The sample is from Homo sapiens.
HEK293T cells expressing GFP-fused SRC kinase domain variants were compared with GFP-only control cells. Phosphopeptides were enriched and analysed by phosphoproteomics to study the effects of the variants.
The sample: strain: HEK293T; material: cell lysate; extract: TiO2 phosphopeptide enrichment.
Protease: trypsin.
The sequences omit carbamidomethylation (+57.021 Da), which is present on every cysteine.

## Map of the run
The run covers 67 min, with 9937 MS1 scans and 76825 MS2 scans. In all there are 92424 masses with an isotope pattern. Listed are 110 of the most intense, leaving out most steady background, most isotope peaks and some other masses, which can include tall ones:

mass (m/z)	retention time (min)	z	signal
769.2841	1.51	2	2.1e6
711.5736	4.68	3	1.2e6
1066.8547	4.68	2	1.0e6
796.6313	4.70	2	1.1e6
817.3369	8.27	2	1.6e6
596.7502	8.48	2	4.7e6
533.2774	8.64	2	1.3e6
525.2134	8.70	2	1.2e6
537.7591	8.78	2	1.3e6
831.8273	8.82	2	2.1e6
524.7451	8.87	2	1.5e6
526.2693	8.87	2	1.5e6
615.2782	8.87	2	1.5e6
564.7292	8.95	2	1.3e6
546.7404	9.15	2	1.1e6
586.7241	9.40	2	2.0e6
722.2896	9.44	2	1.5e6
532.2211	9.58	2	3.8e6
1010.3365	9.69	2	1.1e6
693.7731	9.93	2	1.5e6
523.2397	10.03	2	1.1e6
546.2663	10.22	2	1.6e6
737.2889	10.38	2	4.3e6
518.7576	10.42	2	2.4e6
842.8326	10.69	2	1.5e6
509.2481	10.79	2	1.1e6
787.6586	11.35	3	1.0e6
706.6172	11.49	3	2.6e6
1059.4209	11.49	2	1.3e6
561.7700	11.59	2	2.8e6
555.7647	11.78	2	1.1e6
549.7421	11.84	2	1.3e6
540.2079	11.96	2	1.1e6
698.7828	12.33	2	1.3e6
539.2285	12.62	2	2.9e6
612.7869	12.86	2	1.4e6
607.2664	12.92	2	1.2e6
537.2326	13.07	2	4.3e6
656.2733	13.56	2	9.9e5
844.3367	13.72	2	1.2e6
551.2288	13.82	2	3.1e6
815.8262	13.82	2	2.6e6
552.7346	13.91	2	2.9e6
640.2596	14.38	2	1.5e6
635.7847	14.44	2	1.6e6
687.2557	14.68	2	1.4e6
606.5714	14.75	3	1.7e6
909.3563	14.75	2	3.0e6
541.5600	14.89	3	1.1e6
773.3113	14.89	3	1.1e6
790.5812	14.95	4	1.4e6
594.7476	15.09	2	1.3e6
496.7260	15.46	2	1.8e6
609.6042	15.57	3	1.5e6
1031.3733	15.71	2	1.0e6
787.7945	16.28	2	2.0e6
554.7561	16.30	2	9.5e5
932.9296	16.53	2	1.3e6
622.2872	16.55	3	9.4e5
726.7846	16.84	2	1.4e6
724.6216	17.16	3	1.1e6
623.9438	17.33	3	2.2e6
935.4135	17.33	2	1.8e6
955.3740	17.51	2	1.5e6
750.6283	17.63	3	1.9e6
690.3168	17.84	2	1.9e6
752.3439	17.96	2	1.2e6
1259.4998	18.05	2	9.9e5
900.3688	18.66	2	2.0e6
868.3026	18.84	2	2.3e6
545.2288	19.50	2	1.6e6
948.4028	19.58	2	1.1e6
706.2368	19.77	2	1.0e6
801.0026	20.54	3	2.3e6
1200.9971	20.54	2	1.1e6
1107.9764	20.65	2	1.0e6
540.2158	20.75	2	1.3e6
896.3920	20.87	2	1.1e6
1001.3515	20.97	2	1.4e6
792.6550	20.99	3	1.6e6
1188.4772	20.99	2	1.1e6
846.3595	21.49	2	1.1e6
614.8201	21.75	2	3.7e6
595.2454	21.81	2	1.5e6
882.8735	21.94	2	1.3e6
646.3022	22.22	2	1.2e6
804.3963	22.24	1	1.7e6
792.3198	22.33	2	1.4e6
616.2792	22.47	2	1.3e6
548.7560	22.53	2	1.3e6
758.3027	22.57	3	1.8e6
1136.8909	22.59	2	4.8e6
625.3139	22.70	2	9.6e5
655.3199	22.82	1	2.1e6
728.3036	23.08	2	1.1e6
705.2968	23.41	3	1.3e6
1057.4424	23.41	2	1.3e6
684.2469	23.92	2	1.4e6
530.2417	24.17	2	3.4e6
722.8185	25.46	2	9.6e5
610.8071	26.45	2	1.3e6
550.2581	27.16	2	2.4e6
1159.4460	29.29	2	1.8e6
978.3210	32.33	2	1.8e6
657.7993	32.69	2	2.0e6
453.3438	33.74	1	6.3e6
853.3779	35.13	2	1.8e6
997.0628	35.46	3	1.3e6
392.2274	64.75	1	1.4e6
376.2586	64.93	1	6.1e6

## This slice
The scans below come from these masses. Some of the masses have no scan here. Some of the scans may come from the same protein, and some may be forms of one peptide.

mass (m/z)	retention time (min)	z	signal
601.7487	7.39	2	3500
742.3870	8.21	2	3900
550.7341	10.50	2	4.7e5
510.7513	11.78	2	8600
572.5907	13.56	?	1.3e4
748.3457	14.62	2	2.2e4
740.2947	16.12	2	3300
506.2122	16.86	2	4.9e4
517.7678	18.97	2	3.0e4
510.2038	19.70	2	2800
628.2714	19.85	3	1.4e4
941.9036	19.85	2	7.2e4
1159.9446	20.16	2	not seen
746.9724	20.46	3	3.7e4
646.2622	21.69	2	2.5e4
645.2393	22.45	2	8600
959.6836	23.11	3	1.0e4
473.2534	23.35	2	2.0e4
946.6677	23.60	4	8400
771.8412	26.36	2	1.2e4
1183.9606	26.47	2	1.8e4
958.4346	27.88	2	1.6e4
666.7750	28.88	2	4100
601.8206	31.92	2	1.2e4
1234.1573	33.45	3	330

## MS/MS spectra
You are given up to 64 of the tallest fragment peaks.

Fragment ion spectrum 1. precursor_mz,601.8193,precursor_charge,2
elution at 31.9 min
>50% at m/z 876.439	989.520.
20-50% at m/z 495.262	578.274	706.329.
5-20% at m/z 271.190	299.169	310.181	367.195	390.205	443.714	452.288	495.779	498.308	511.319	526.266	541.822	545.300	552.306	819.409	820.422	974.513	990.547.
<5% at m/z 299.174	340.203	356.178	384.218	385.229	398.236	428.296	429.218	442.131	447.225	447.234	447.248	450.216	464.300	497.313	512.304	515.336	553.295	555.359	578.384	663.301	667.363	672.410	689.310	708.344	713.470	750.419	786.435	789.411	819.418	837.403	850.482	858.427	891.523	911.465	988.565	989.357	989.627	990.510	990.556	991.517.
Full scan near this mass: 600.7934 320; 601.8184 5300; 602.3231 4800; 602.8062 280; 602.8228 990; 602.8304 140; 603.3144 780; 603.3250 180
Match: NVIGLQMGTNR
How sure: firm
Source protein: Transgelin-2 (TAGLN2, P37802)
Fragment annotation: y3 390.205 | y4 447.234 | y5 578.274 | y6 706.329 | y7 819.418 | y8 876.439 | y9 989.520 | y9++ 495.262 | b4 384.218 | b5 497.313 | y4-H2O 429.218 | y6-NH3 689.310 | y8-H2O 858.427 | b3-NH3 310.181 | b4-NH3 367.195 | int GLQ 299.174

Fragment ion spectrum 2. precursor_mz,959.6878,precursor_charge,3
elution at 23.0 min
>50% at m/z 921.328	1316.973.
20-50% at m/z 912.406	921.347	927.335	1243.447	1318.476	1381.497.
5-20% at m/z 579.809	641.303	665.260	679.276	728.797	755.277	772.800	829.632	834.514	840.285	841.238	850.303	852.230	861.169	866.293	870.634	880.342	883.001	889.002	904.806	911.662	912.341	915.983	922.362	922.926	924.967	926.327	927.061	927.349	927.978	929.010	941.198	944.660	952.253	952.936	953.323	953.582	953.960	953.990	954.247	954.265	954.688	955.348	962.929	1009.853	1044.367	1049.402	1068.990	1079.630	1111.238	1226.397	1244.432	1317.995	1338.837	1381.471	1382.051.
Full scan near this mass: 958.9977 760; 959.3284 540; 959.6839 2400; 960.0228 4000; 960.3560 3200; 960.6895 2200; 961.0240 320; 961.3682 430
Match: no confident match

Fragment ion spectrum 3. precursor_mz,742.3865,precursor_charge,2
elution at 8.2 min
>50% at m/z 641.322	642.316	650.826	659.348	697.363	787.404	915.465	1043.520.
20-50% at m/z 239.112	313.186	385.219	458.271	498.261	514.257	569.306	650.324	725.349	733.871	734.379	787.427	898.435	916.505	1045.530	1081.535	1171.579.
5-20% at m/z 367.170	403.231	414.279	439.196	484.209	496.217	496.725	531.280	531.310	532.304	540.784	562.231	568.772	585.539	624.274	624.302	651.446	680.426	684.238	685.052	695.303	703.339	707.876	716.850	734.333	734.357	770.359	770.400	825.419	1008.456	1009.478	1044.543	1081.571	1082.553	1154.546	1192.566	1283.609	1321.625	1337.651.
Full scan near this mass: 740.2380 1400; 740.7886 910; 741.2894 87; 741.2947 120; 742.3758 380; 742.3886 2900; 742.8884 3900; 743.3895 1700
Match: ALQQQQQQQQQK
How sure: firm
Source protein: GRB10-interacting GYF protein 2 (GIGYF2, Q6Y7W6)
Fragment annotation: y3 403.231 | y4 531.280 | y5 659.348 | y6 787.404 | y7 915.465 | y8 1043.520 | y9 1171.579 | y10++ 650.324 | b3 313.186 | b5 569.306 | b6 697.363 | b7 825.419 | b9 1081.535 | b11 1337.651 | y3-H2O 385.219 | y4-NH3 514.257 | y5-NH3 642.316 | y7-NH3 898.435 | y9-NH3 1154.546 | b10-NH3 1192.566 | p-NH3++ 733.871 | y10++ iso1 650.826 | p-NH3++ iso1 734.379

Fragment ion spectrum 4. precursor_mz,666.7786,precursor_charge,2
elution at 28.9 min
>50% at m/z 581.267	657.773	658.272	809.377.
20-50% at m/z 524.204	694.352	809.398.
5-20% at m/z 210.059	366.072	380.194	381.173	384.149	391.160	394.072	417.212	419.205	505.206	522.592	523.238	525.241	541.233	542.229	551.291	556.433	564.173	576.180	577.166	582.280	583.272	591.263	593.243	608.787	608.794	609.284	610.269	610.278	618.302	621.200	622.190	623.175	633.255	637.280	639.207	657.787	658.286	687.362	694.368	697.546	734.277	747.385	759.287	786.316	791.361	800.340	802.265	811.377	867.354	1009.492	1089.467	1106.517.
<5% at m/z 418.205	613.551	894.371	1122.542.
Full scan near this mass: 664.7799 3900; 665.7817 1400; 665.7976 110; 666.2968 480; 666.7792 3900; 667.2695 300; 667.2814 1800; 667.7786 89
Match: QDS[Phospho]LDIYNER
How sure: firm
Source protein: Striatin-interacting protein 2 (STRIP2, Q9ULQ0)
Fragment annotation: y3 418.205 | y4 581.267 | y5 694.352 | y6 809.377 | y8 1089.467 | b5 639.207 | y6-H2O 791.361 | y9-H3PO4 1106.517 | b6-H2O 734.277 | p-H2O++ 657.773 | p-H2O++ iso1 658.272

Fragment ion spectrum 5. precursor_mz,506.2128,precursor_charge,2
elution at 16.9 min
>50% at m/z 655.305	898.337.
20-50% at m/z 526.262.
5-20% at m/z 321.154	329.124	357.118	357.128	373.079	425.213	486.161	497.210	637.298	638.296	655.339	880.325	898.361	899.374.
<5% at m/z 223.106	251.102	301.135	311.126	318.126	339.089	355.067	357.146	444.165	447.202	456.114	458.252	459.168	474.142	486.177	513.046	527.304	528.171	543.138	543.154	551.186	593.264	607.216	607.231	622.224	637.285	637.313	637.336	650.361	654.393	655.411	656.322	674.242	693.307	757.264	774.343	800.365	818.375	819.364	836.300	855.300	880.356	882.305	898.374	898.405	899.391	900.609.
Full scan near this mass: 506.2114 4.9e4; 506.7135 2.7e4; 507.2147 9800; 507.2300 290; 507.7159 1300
Match: LY[Phospho]ETSYR
How sure: firm
Source protein: General transcription factor 3C polypeptide 4 (GTF3C4, Q9UKN8)
Fragment annotation: y3 425.213 | y4 526.262 | y5 655.305 | y6 898.337 | b2 357.118 | b3 486.161 | b5 674.242 | y2-NH3 321.154 | y5-H2O 637.298 | y6-H2O 880.325 | a2 329.124 | p-H2O++ 497.210 | int SY-CO 223.106 | int SY 251.102 | int ETS 318.126 | int Y[Phospho]E-H2O 355.067 | int Y[Phospho]E 373.079

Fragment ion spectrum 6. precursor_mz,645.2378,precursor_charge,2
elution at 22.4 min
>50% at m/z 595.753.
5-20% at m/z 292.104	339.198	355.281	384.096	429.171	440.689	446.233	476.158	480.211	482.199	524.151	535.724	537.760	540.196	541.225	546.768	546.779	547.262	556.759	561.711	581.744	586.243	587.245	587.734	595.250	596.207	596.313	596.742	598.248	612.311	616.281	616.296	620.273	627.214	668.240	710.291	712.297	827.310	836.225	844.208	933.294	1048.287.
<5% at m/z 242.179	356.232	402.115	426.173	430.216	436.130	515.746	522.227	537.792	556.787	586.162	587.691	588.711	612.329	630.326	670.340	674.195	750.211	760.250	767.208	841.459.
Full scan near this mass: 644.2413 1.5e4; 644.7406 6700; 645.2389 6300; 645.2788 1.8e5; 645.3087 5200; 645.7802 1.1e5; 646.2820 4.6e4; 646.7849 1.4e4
Match: no confident match

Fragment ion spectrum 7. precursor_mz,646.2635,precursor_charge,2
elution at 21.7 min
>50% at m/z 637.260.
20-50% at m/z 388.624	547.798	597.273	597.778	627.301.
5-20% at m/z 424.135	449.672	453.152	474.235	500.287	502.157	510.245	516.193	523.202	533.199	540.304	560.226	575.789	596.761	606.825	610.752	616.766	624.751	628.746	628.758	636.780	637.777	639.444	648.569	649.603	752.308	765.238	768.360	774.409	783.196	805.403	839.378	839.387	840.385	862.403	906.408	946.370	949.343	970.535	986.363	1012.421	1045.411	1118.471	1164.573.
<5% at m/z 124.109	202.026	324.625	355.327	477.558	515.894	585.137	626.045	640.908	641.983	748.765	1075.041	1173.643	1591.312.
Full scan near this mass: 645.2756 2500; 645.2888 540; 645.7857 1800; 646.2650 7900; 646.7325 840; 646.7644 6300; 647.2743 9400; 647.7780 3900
Match: ERS[Phospho]PDSFSMR
How sure: good
Source protein: Isoform 6 of X-linked retinitis pigmentosa GTPase regulator (RPGR, Q92834-6) (or a close relative)
Fragment annotation: y5 627.301 | y7 839.378 | b3 453.152 | b8 986.363 | p-H3PO4++ 597.273 | p-H2O++ 637.260 | p-H3PO4++ iso1 597.778

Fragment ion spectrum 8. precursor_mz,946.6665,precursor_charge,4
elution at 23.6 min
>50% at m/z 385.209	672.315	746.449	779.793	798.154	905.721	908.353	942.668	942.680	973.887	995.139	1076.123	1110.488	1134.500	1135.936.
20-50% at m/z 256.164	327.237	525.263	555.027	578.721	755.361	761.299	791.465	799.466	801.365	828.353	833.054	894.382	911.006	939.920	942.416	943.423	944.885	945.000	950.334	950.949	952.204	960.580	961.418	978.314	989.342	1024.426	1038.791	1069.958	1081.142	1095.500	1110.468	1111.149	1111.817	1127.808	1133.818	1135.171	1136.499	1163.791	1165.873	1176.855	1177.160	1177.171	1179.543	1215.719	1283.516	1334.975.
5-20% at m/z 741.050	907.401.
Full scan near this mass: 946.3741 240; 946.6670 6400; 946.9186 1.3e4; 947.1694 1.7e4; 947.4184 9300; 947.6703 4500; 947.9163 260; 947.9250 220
Match: VGVEASEETPQTSSSSARPGTPSDHQSQEAS[Phospho]QFER
How sure: speculative
Other contenders: VGVEASEETPQTSSSSARPGTPSDHQS[Phospho]QEASQFER [speculative]; VGVEASEET[Phospho]PQTSSSSARPGTPSDHQSQEASQFER [speculative]; VGVEASEETPQTSSSSARPGT[Phospho]PSDHQSQEASQFER [speculative]
Same sequence; the site is what is uncertain.
Source protein: GRB10-interacting GYF protein 2 (GIGYF2, Q6Y7W6), if the peptide is right
Fragment annotation under the best match: y26+++ 961.418 | y31+++ 1133.818 | b3 256.164 | b4 385.209 | b7 672.315 | b8 801.365 | b19++ 950.949 | b24++ 1179.543 | b32+++ 1111.817 | b6-H2O 525.263 | b11-NH3 1110.488 | p-NH3++++ 942.416 | p-NH3++++ iso1 942.668

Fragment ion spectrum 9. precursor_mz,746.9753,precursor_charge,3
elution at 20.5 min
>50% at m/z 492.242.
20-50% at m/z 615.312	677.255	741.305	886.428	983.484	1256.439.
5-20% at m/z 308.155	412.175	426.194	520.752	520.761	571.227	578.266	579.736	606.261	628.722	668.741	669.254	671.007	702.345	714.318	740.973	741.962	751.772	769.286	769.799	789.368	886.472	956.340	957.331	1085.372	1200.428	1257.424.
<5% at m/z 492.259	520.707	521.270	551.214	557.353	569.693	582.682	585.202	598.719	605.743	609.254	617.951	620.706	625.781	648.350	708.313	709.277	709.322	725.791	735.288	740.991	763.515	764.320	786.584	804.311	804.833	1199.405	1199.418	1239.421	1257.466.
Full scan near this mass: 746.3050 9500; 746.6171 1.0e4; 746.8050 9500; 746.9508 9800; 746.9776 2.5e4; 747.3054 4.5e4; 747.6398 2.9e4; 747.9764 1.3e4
Match: TEARSS[Phospho]DEENGPPSSPDLDR
How sure: speculative
Other contenders: TEARS[Phospho]SDEENGPPSSPDLDR [speculative]; T[Phospho]EARSSDEENGPPSSPDLDR [speculative]
Same sequence; the site is what is uncertain.
Source protein: Proline-rich AKT1 substrate 1 (AKT1S1, Q96B36)
Fragment annotation under the best match: y5 615.312 | y5++ 308.155 | y6 702.345 | y7 789.368 | y8 886.428 | y9 983.484 | y9++ 492.242 | y10++ 520.752 | y14++ 764.320 | b8 956.340 | b9 1085.372 | b10 1199.418 | b11 1256.439 | b11++ 628.722 | b12++ 677.255 | b13++ 725.791 | b14++ 769.286 | b11-NH3 1239.421 | b11-H3PO4++ 579.736 | b12-NH3++ 668.741 | b15-NH3++ 804.311 | p-H3PO4+++ 714.318 | p-H2O+++ 740.973 | p-NH3+++ 741.305

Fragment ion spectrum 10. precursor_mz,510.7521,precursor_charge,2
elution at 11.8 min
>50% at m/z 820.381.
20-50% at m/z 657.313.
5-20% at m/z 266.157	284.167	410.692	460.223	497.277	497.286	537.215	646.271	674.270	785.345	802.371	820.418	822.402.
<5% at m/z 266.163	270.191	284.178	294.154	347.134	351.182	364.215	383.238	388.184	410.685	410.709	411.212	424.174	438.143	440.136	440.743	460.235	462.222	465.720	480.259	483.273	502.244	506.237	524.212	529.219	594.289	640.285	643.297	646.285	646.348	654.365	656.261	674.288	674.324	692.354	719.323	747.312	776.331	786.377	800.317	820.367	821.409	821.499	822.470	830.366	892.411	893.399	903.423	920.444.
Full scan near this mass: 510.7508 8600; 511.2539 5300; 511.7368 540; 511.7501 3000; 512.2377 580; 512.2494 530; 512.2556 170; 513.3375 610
Match: TVYCNVHK
How sure: firm
Source protein: Transcription intermediary factor 1-beta (TRIM28, Q13263)
Fragment annotation: y2 284.167 | y3 383.238 | y4 497.286 | y5 657.313 | y6 820.381 | y6++ 410.692 | y7++ 460.223 | b4 524.212 | y4-NH3 480.259 | y5-NH3 640.285 | b6-H2O 719.323 | p-NH3++ 502.244 | int YCN 438.143 | int VYCN 537.215

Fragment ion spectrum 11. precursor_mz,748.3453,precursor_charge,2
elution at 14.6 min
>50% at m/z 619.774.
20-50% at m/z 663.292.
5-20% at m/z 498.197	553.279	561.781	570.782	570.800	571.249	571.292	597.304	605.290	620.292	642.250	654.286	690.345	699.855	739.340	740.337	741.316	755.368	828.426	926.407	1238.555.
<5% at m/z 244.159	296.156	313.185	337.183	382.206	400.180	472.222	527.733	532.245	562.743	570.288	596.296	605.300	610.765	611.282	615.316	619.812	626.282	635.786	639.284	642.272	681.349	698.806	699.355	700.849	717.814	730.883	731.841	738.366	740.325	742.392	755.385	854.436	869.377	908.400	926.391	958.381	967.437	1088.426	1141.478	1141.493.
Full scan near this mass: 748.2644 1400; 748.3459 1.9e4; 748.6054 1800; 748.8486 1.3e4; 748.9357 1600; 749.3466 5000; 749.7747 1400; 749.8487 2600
Match: VASPSQGQVGSSS[Phospho]PK
How sure: good
Other contenders: VASPSQGQVGSS[Phospho]SPK [speculative]
Same sequence; the site is what is uncertain.
Source protein: Plakophilin-4 (PKP4, Q99569)
Fragment annotation under the best match: y4 498.197 | y6 642.250 | y7 741.316 | y8 869.377 | y9 926.391 | y10++ 527.733 | y11 1141.493 | y11++ 571.249 | y12++ 619.774 | y13++ 663.292 | y14++ 698.806 | b6 570.288 | b8 755.368 | b9 854.436 | y3-H3PO4 313.185 | y9-H3PO4 828.426 | y12-H3PO4++ 570.782 | y12-H2O++ 610.765 | y13-H2O++ 654.286 | p-H3PO4++ 699.355 | p-H2O++ 739.340 | int SPSQ 400.180 | int PSQGQV 597.304 | p-H3PO4++ iso1 699.855

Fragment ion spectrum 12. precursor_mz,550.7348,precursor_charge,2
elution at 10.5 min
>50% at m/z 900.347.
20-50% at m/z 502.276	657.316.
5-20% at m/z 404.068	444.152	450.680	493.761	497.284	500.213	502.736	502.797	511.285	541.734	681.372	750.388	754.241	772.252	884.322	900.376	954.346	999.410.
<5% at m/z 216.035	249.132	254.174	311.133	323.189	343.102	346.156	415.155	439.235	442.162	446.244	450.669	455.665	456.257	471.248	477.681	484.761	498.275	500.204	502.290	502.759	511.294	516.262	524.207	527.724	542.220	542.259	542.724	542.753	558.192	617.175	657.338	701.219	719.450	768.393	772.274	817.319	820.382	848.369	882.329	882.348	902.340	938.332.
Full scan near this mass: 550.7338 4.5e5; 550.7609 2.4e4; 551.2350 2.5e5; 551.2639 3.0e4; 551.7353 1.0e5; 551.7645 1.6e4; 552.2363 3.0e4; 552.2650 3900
Against scan 10, the neutral mass is about 79.97 Da heavier. Recurring here: scan 10's y4 and y5. Moved by the same mass, divided by the ion's charge: that scan's y6 to 900.347, y6++ to 450.680, y7++ to 500.213.
Match: TVY[Phospho]CNVHK
How sure: firm
Source protein: Transcription intermediary factor 1-beta (TRIM28, Q13263)
Fragment annotation: y4 497.284 | y5 657.316 | y6 900.347 | y6++ 450.680 | y7 999.410 | y7++ 500.213 | b3 444.152 | b7 954.346 | b7++ 477.681 | y6-NH3++ 442.162 | p-H2O++ 541.734 | p-NH3++ 542.220 | int Y[Phospho]C 404.068 | p-NH3++ iso1 542.724

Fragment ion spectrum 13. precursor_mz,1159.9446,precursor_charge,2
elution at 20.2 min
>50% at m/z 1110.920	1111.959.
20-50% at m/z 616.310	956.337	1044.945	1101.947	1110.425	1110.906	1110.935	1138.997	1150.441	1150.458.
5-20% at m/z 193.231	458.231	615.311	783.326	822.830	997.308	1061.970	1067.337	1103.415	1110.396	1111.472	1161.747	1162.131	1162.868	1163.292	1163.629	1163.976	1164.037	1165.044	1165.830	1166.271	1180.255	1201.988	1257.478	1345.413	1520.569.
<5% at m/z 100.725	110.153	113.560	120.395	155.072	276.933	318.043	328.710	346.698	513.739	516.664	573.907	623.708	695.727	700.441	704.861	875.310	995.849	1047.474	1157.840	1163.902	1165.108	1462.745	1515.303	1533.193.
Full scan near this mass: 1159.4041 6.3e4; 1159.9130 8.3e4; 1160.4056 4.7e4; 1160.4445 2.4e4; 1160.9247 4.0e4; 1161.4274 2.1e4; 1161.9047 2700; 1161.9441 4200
Match: TEARS[Phospho]SDEENGPPSS[Phospho]PDLDR
How sure: speculative
Other contenders: TEARSS[Phospho]DEENGPPSS[Phospho]PDLDR [speculative]; T[Phospho]EARSSDEENGPPSS[Phospho]PDLDR [speculative]
Same sequence; the site is what is uncertain.
Source protein: Proline-rich AKT1 substrate 1 (AKT1S1, Q96B36), if the peptide is right
Fragment annotation under the best match: y5 615.311 | b4 458.231 | b8 956.337 | b14-NH3 1520.569 | p-H3PO4++ 1110.935

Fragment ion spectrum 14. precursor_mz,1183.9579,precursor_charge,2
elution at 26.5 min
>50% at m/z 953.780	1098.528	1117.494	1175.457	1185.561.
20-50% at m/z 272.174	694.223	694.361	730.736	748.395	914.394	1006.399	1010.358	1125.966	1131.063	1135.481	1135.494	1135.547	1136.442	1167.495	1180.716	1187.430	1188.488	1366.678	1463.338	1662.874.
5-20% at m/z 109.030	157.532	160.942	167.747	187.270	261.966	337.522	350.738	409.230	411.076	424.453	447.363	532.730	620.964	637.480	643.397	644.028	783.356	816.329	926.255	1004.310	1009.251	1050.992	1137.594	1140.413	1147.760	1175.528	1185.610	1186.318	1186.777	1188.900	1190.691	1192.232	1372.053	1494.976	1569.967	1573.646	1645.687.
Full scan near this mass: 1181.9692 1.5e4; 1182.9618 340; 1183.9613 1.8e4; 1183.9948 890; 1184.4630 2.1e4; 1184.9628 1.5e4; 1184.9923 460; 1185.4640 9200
Match: DMAECSTPLPEDCS[Phospho]PTHSPR
How sure: tentative
Source protein: A-kinase anchor protein 13 (AKAP13, Q12802), if the peptide is right
Fragment annotation: y2 272.174 | y6 694.361 | b6 694.223 | y10-H3PO4 1167.495 | p-NH3++ 1175.457

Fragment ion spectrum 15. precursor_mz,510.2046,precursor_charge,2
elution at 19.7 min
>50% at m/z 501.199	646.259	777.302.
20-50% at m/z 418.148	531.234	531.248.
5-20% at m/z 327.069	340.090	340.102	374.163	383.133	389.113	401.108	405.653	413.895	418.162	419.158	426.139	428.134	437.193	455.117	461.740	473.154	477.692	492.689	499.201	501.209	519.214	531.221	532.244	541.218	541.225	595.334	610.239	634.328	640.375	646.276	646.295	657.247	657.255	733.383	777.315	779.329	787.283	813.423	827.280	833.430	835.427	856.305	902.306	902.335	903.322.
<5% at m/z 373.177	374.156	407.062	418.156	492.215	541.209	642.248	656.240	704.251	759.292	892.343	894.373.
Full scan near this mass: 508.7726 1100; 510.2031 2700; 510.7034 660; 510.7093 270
Match: QNMDIY[Phospho]R
How sure: firm
Source protein: RNA-binding protein 5 (RBM5, P52756)
Fragment annotation: y2 418.148 | y3 531.234 | y4 646.259 | y5 777.302 | b3 374.156 | y5-H2O 759.292 | b6-H2O 827.280 | p-H2O++ 501.199

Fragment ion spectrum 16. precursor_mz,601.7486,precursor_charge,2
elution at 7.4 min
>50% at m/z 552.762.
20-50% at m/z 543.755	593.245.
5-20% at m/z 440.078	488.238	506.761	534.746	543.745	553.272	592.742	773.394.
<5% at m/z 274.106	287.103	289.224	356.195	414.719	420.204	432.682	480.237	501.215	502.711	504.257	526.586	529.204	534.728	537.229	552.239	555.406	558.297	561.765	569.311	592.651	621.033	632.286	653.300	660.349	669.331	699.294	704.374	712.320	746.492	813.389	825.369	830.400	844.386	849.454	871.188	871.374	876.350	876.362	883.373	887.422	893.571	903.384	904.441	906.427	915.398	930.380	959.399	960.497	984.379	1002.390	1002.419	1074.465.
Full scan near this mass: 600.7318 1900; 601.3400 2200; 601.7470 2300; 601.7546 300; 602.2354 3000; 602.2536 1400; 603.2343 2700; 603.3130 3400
Match: EAMNTRES[Phospho]GK
How sure: tentative
Other contenders: EAMNT[Phospho]RESGK [speculative]
Same sequence; the site is what is uncertain.
Source protein: Protein kinase C iota type (PRKCI, P41743)
Fragment annotation under the best match: y7 871.374 | y8 1002.419 | y9++ 537.229 | y5-H3PO4 558.297 | y7-H3PO4 773.394 | y8-H3PO4 904.441 | y8-H2O 984.379 | y9-H3PO4++ 488.238 | b5-H2O 529.204 | p-H3PO4++ 552.762 | p-H2O++ 592.742 | p-NH3++ 593.245

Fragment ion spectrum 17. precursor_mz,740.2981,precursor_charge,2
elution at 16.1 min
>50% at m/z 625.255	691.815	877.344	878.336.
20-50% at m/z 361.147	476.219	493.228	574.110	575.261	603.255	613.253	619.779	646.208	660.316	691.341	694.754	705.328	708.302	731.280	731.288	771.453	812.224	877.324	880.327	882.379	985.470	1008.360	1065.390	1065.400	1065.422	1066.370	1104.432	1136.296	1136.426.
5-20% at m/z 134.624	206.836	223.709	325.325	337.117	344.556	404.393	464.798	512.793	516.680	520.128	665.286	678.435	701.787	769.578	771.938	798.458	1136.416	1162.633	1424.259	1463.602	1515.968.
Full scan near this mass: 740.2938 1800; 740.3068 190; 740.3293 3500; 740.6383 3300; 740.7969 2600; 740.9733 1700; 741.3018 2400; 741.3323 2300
Match: GASQAGMTGY[Phospho]GM[Oxidation]PR
How sure: good
Source protein: Transgelin-2 (TAGLN2, P37802) (or a close relative)
Fragment annotation: y7 877.324 | y8 1008.360 | y9 1065.390 | y10 1136.426 | b7 603.255 | a7 575.261 | p-H2O++ 731.288

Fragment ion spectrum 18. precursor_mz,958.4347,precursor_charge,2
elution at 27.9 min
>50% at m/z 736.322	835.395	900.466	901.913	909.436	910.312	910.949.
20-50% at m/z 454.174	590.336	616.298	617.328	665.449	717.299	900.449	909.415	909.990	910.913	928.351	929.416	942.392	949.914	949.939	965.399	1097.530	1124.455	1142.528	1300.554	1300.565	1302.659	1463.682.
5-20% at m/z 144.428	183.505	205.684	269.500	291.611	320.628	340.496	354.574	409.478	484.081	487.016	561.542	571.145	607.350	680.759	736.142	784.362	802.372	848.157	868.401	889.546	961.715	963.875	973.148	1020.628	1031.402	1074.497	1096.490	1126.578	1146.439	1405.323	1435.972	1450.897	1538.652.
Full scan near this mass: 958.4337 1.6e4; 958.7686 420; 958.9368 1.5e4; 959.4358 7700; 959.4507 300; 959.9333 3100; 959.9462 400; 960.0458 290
Match: none found

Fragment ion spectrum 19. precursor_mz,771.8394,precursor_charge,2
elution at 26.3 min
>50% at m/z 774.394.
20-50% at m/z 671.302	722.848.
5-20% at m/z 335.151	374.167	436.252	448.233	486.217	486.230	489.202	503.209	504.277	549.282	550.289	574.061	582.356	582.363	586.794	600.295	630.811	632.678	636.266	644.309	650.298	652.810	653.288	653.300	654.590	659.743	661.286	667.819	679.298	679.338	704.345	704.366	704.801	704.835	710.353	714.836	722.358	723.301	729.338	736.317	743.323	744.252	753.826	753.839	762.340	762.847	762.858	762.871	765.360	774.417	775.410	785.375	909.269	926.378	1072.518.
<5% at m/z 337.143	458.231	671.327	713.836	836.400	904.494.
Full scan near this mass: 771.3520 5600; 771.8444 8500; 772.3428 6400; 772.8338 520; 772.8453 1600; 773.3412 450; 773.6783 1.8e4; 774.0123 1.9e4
Match: GQSTDS[Phospho]LPQTICR
How sure: fair
Other contenders: GQST[Phospho]DSLPQTICR [speculative]
Same sequence; the site is what is uncertain.
Source protein: FERM domain-containing protein 6 (FRMD6, Q96NE9)
Fragment annotation under the best match: y2 335.151 | y3 448.233 | y4 549.282 | y6 774.394 | y11++ 679.298 | y12++ 743.323 | b4 374.167 | b5 489.202 | y10-H3PO4++ 586.794 | b7-H3PO4 671.302 | p-H3PO4++ 722.848

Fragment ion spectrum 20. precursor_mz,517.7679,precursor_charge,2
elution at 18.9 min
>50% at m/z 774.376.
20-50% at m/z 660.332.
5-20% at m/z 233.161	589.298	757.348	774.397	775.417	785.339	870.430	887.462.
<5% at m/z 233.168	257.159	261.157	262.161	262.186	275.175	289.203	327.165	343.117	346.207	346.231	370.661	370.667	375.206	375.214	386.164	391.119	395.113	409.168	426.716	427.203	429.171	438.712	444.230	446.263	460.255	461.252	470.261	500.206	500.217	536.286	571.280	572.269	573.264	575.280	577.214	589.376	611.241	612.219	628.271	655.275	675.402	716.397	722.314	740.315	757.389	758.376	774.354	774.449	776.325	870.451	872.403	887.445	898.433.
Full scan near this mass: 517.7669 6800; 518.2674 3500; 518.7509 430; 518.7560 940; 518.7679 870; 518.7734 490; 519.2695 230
Match: FLNAENAQK
How sure: firm
Source protein: Ran-specific GTPase-activating protein (RANBP1, P43487)
Fragment annotation: y2 275.175 | y3 346.207 | y4 460.255 | y5 589.298 | y6 660.332 | y7 774.376 | y8 887.462 | y8++ 444.230 | b2 261.157 | b3 375.206 | b5 575.280 | y5-H2O 571.280 | y5-NH3 572.269 | y7-NH3 757.348 | y8-NH3 870.430 | a2 233.161 | int NAEN 429.171

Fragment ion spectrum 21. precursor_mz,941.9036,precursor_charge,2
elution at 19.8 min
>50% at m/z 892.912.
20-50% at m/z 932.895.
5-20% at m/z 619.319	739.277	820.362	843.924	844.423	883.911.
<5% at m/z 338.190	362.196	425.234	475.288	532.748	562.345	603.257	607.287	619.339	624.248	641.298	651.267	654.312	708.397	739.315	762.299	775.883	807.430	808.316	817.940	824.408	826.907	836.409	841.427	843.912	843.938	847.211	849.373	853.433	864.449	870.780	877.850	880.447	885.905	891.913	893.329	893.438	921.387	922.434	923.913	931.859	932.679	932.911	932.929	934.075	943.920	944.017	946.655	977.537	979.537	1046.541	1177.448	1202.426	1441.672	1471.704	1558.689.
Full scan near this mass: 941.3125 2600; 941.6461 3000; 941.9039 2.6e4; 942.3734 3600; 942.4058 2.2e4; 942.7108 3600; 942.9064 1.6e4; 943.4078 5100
Match: RAQS[Phospho]TDS[Phospho]LGTSGSLQSK
How sure: good
Other contenders: RAQST[Phospho]DS[Phospho]LGTSGSLQSK [speculative]
Same sequence; the site is what is uncertain.
Source protein: Rab GTPase-binding effector protein 1 (RABEP1, Q15276)
Fragment annotation under the best match: y3 362.196 | y4 475.288 | y6 619.339 | y8 807.430 | y9 864.449 | y10 977.537 | b5 624.248 | b6 739.277 | b10 1177.448 | y11-H3PO4 1046.541 | b3-H2O 338.190 | b6-H3PO4 641.298 | b8-H3PO4 921.387 | p-H3PO4++ 892.912 | p-H2O++ 932.895

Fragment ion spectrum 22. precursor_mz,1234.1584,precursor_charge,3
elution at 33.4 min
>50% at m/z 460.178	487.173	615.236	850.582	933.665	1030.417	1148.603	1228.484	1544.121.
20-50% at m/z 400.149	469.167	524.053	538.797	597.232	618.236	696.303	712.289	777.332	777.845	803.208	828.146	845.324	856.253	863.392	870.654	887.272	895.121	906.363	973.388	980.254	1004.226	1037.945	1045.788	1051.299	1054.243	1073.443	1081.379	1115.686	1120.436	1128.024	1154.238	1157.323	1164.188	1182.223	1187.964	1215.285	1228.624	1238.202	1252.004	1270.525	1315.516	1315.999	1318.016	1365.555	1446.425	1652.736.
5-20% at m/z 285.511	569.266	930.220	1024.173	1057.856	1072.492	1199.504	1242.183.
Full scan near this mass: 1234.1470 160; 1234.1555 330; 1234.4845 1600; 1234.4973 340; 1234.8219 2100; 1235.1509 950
Match: [Gln->pyro-Glu]-QGSGSSQPMEVQEGY[Phospho]GFGSGDDPY[Phospho]SSAEPHVSGVK
How sure: speculative
Other contenders: [Gln->pyro-Glu]-QGSGSSQPMEVQEGYGFGSGDDPYSS[Phospho]AEPHVS[Phospho]GVK [speculative]
Same sequence; the site is what is uncertain.
Source protein: Transcription intermediary factor 1-beta (TRIM28, Q13263), if the peptide is right
Fragment annotation under the best match: y17++ 906.363 | y24++ 1315.516 | b5 400.149 | b6 487.173 | b7 615.236 | b8 712.289 | b12 1199.504 | b6-H2O 469.167 | b7-H2O 597.232 | p-NH3+++ 1228.484

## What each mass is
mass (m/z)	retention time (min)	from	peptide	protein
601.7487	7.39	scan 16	EAMNTRES[Phospho]GK (site uncertain)	PRKCI
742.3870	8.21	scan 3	ALQQQQQQQQQK	GIGYF2
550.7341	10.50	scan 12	TVY[Phospho]CNVHK	TRIM28
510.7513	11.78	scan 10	TVYCNVHK	TRIM28
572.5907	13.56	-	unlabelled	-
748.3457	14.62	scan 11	VASPSQGQVGSSS[Phospho]PK (site uncertain)	PKP4
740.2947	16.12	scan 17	GASQAGMTGY[Phospho]GM[Oxidation]PR	TAGLN2 (or a close relative)
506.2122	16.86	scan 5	LY[Phospho]ETSYR	GTF3C4
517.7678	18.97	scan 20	FLNAENAQK	RANBP1
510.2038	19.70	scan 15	QNMDIY[Phospho]R	RBM5
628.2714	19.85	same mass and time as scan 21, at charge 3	RAQS[Phospho]TDS[Phospho]LGTSGSLQSK (site uncertain)	RABEP1
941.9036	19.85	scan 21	RAQS[Phospho]TDS[Phospho]LGTSGSLQSK (site uncertain)	RABEP1
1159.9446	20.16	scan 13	TEARS[Phospho]SDEENGPPSS[Phospho]PDLDR (only a guess)	AKT1S1, if the peptide is right
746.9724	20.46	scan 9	TEARSS[Phospho]DEENGPPSSPDLDR (site uncertain)	AKT1S1
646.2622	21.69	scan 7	ERS[Phospho]PDSFSMR	RPGR (or a close relative)
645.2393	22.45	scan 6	unlabelled	-
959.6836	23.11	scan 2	unlabelled	-
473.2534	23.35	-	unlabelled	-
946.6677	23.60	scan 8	VGVEASEETPQTSSSSARPGTPSDHQSQEAS[Phospho]QFER (only a guess)	GIGYF2, if the peptide is right
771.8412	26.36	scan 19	GQSTDS[Phospho]LPQTICR (site uncertain)	FRMD6
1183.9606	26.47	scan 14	DMAECSTPLPEDCS[Phospho]PTHSPR (uncertain)	AKAP13, if the peptide is right
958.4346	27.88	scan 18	unlabelled	-
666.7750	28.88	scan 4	QDS[Phospho]LDIYNER	STRIP2
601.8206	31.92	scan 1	NVIGLQMGTNR	TAGLN2
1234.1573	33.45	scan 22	[Gln->pyro-Glu]-QGSGSSQPMEVQEGY[Phospho]GFGSGDDPY[Phospho]SSAEPHVSGVK (only a guess)	TRIM28, if the peptide is right

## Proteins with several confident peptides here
- Scans 1 and 17: 2 peptides of Transgelin-2 (TAGLN2, P37802). These scans cover residues 172-196 of its 199 residues. 1 of the peptides could also come from a close relative.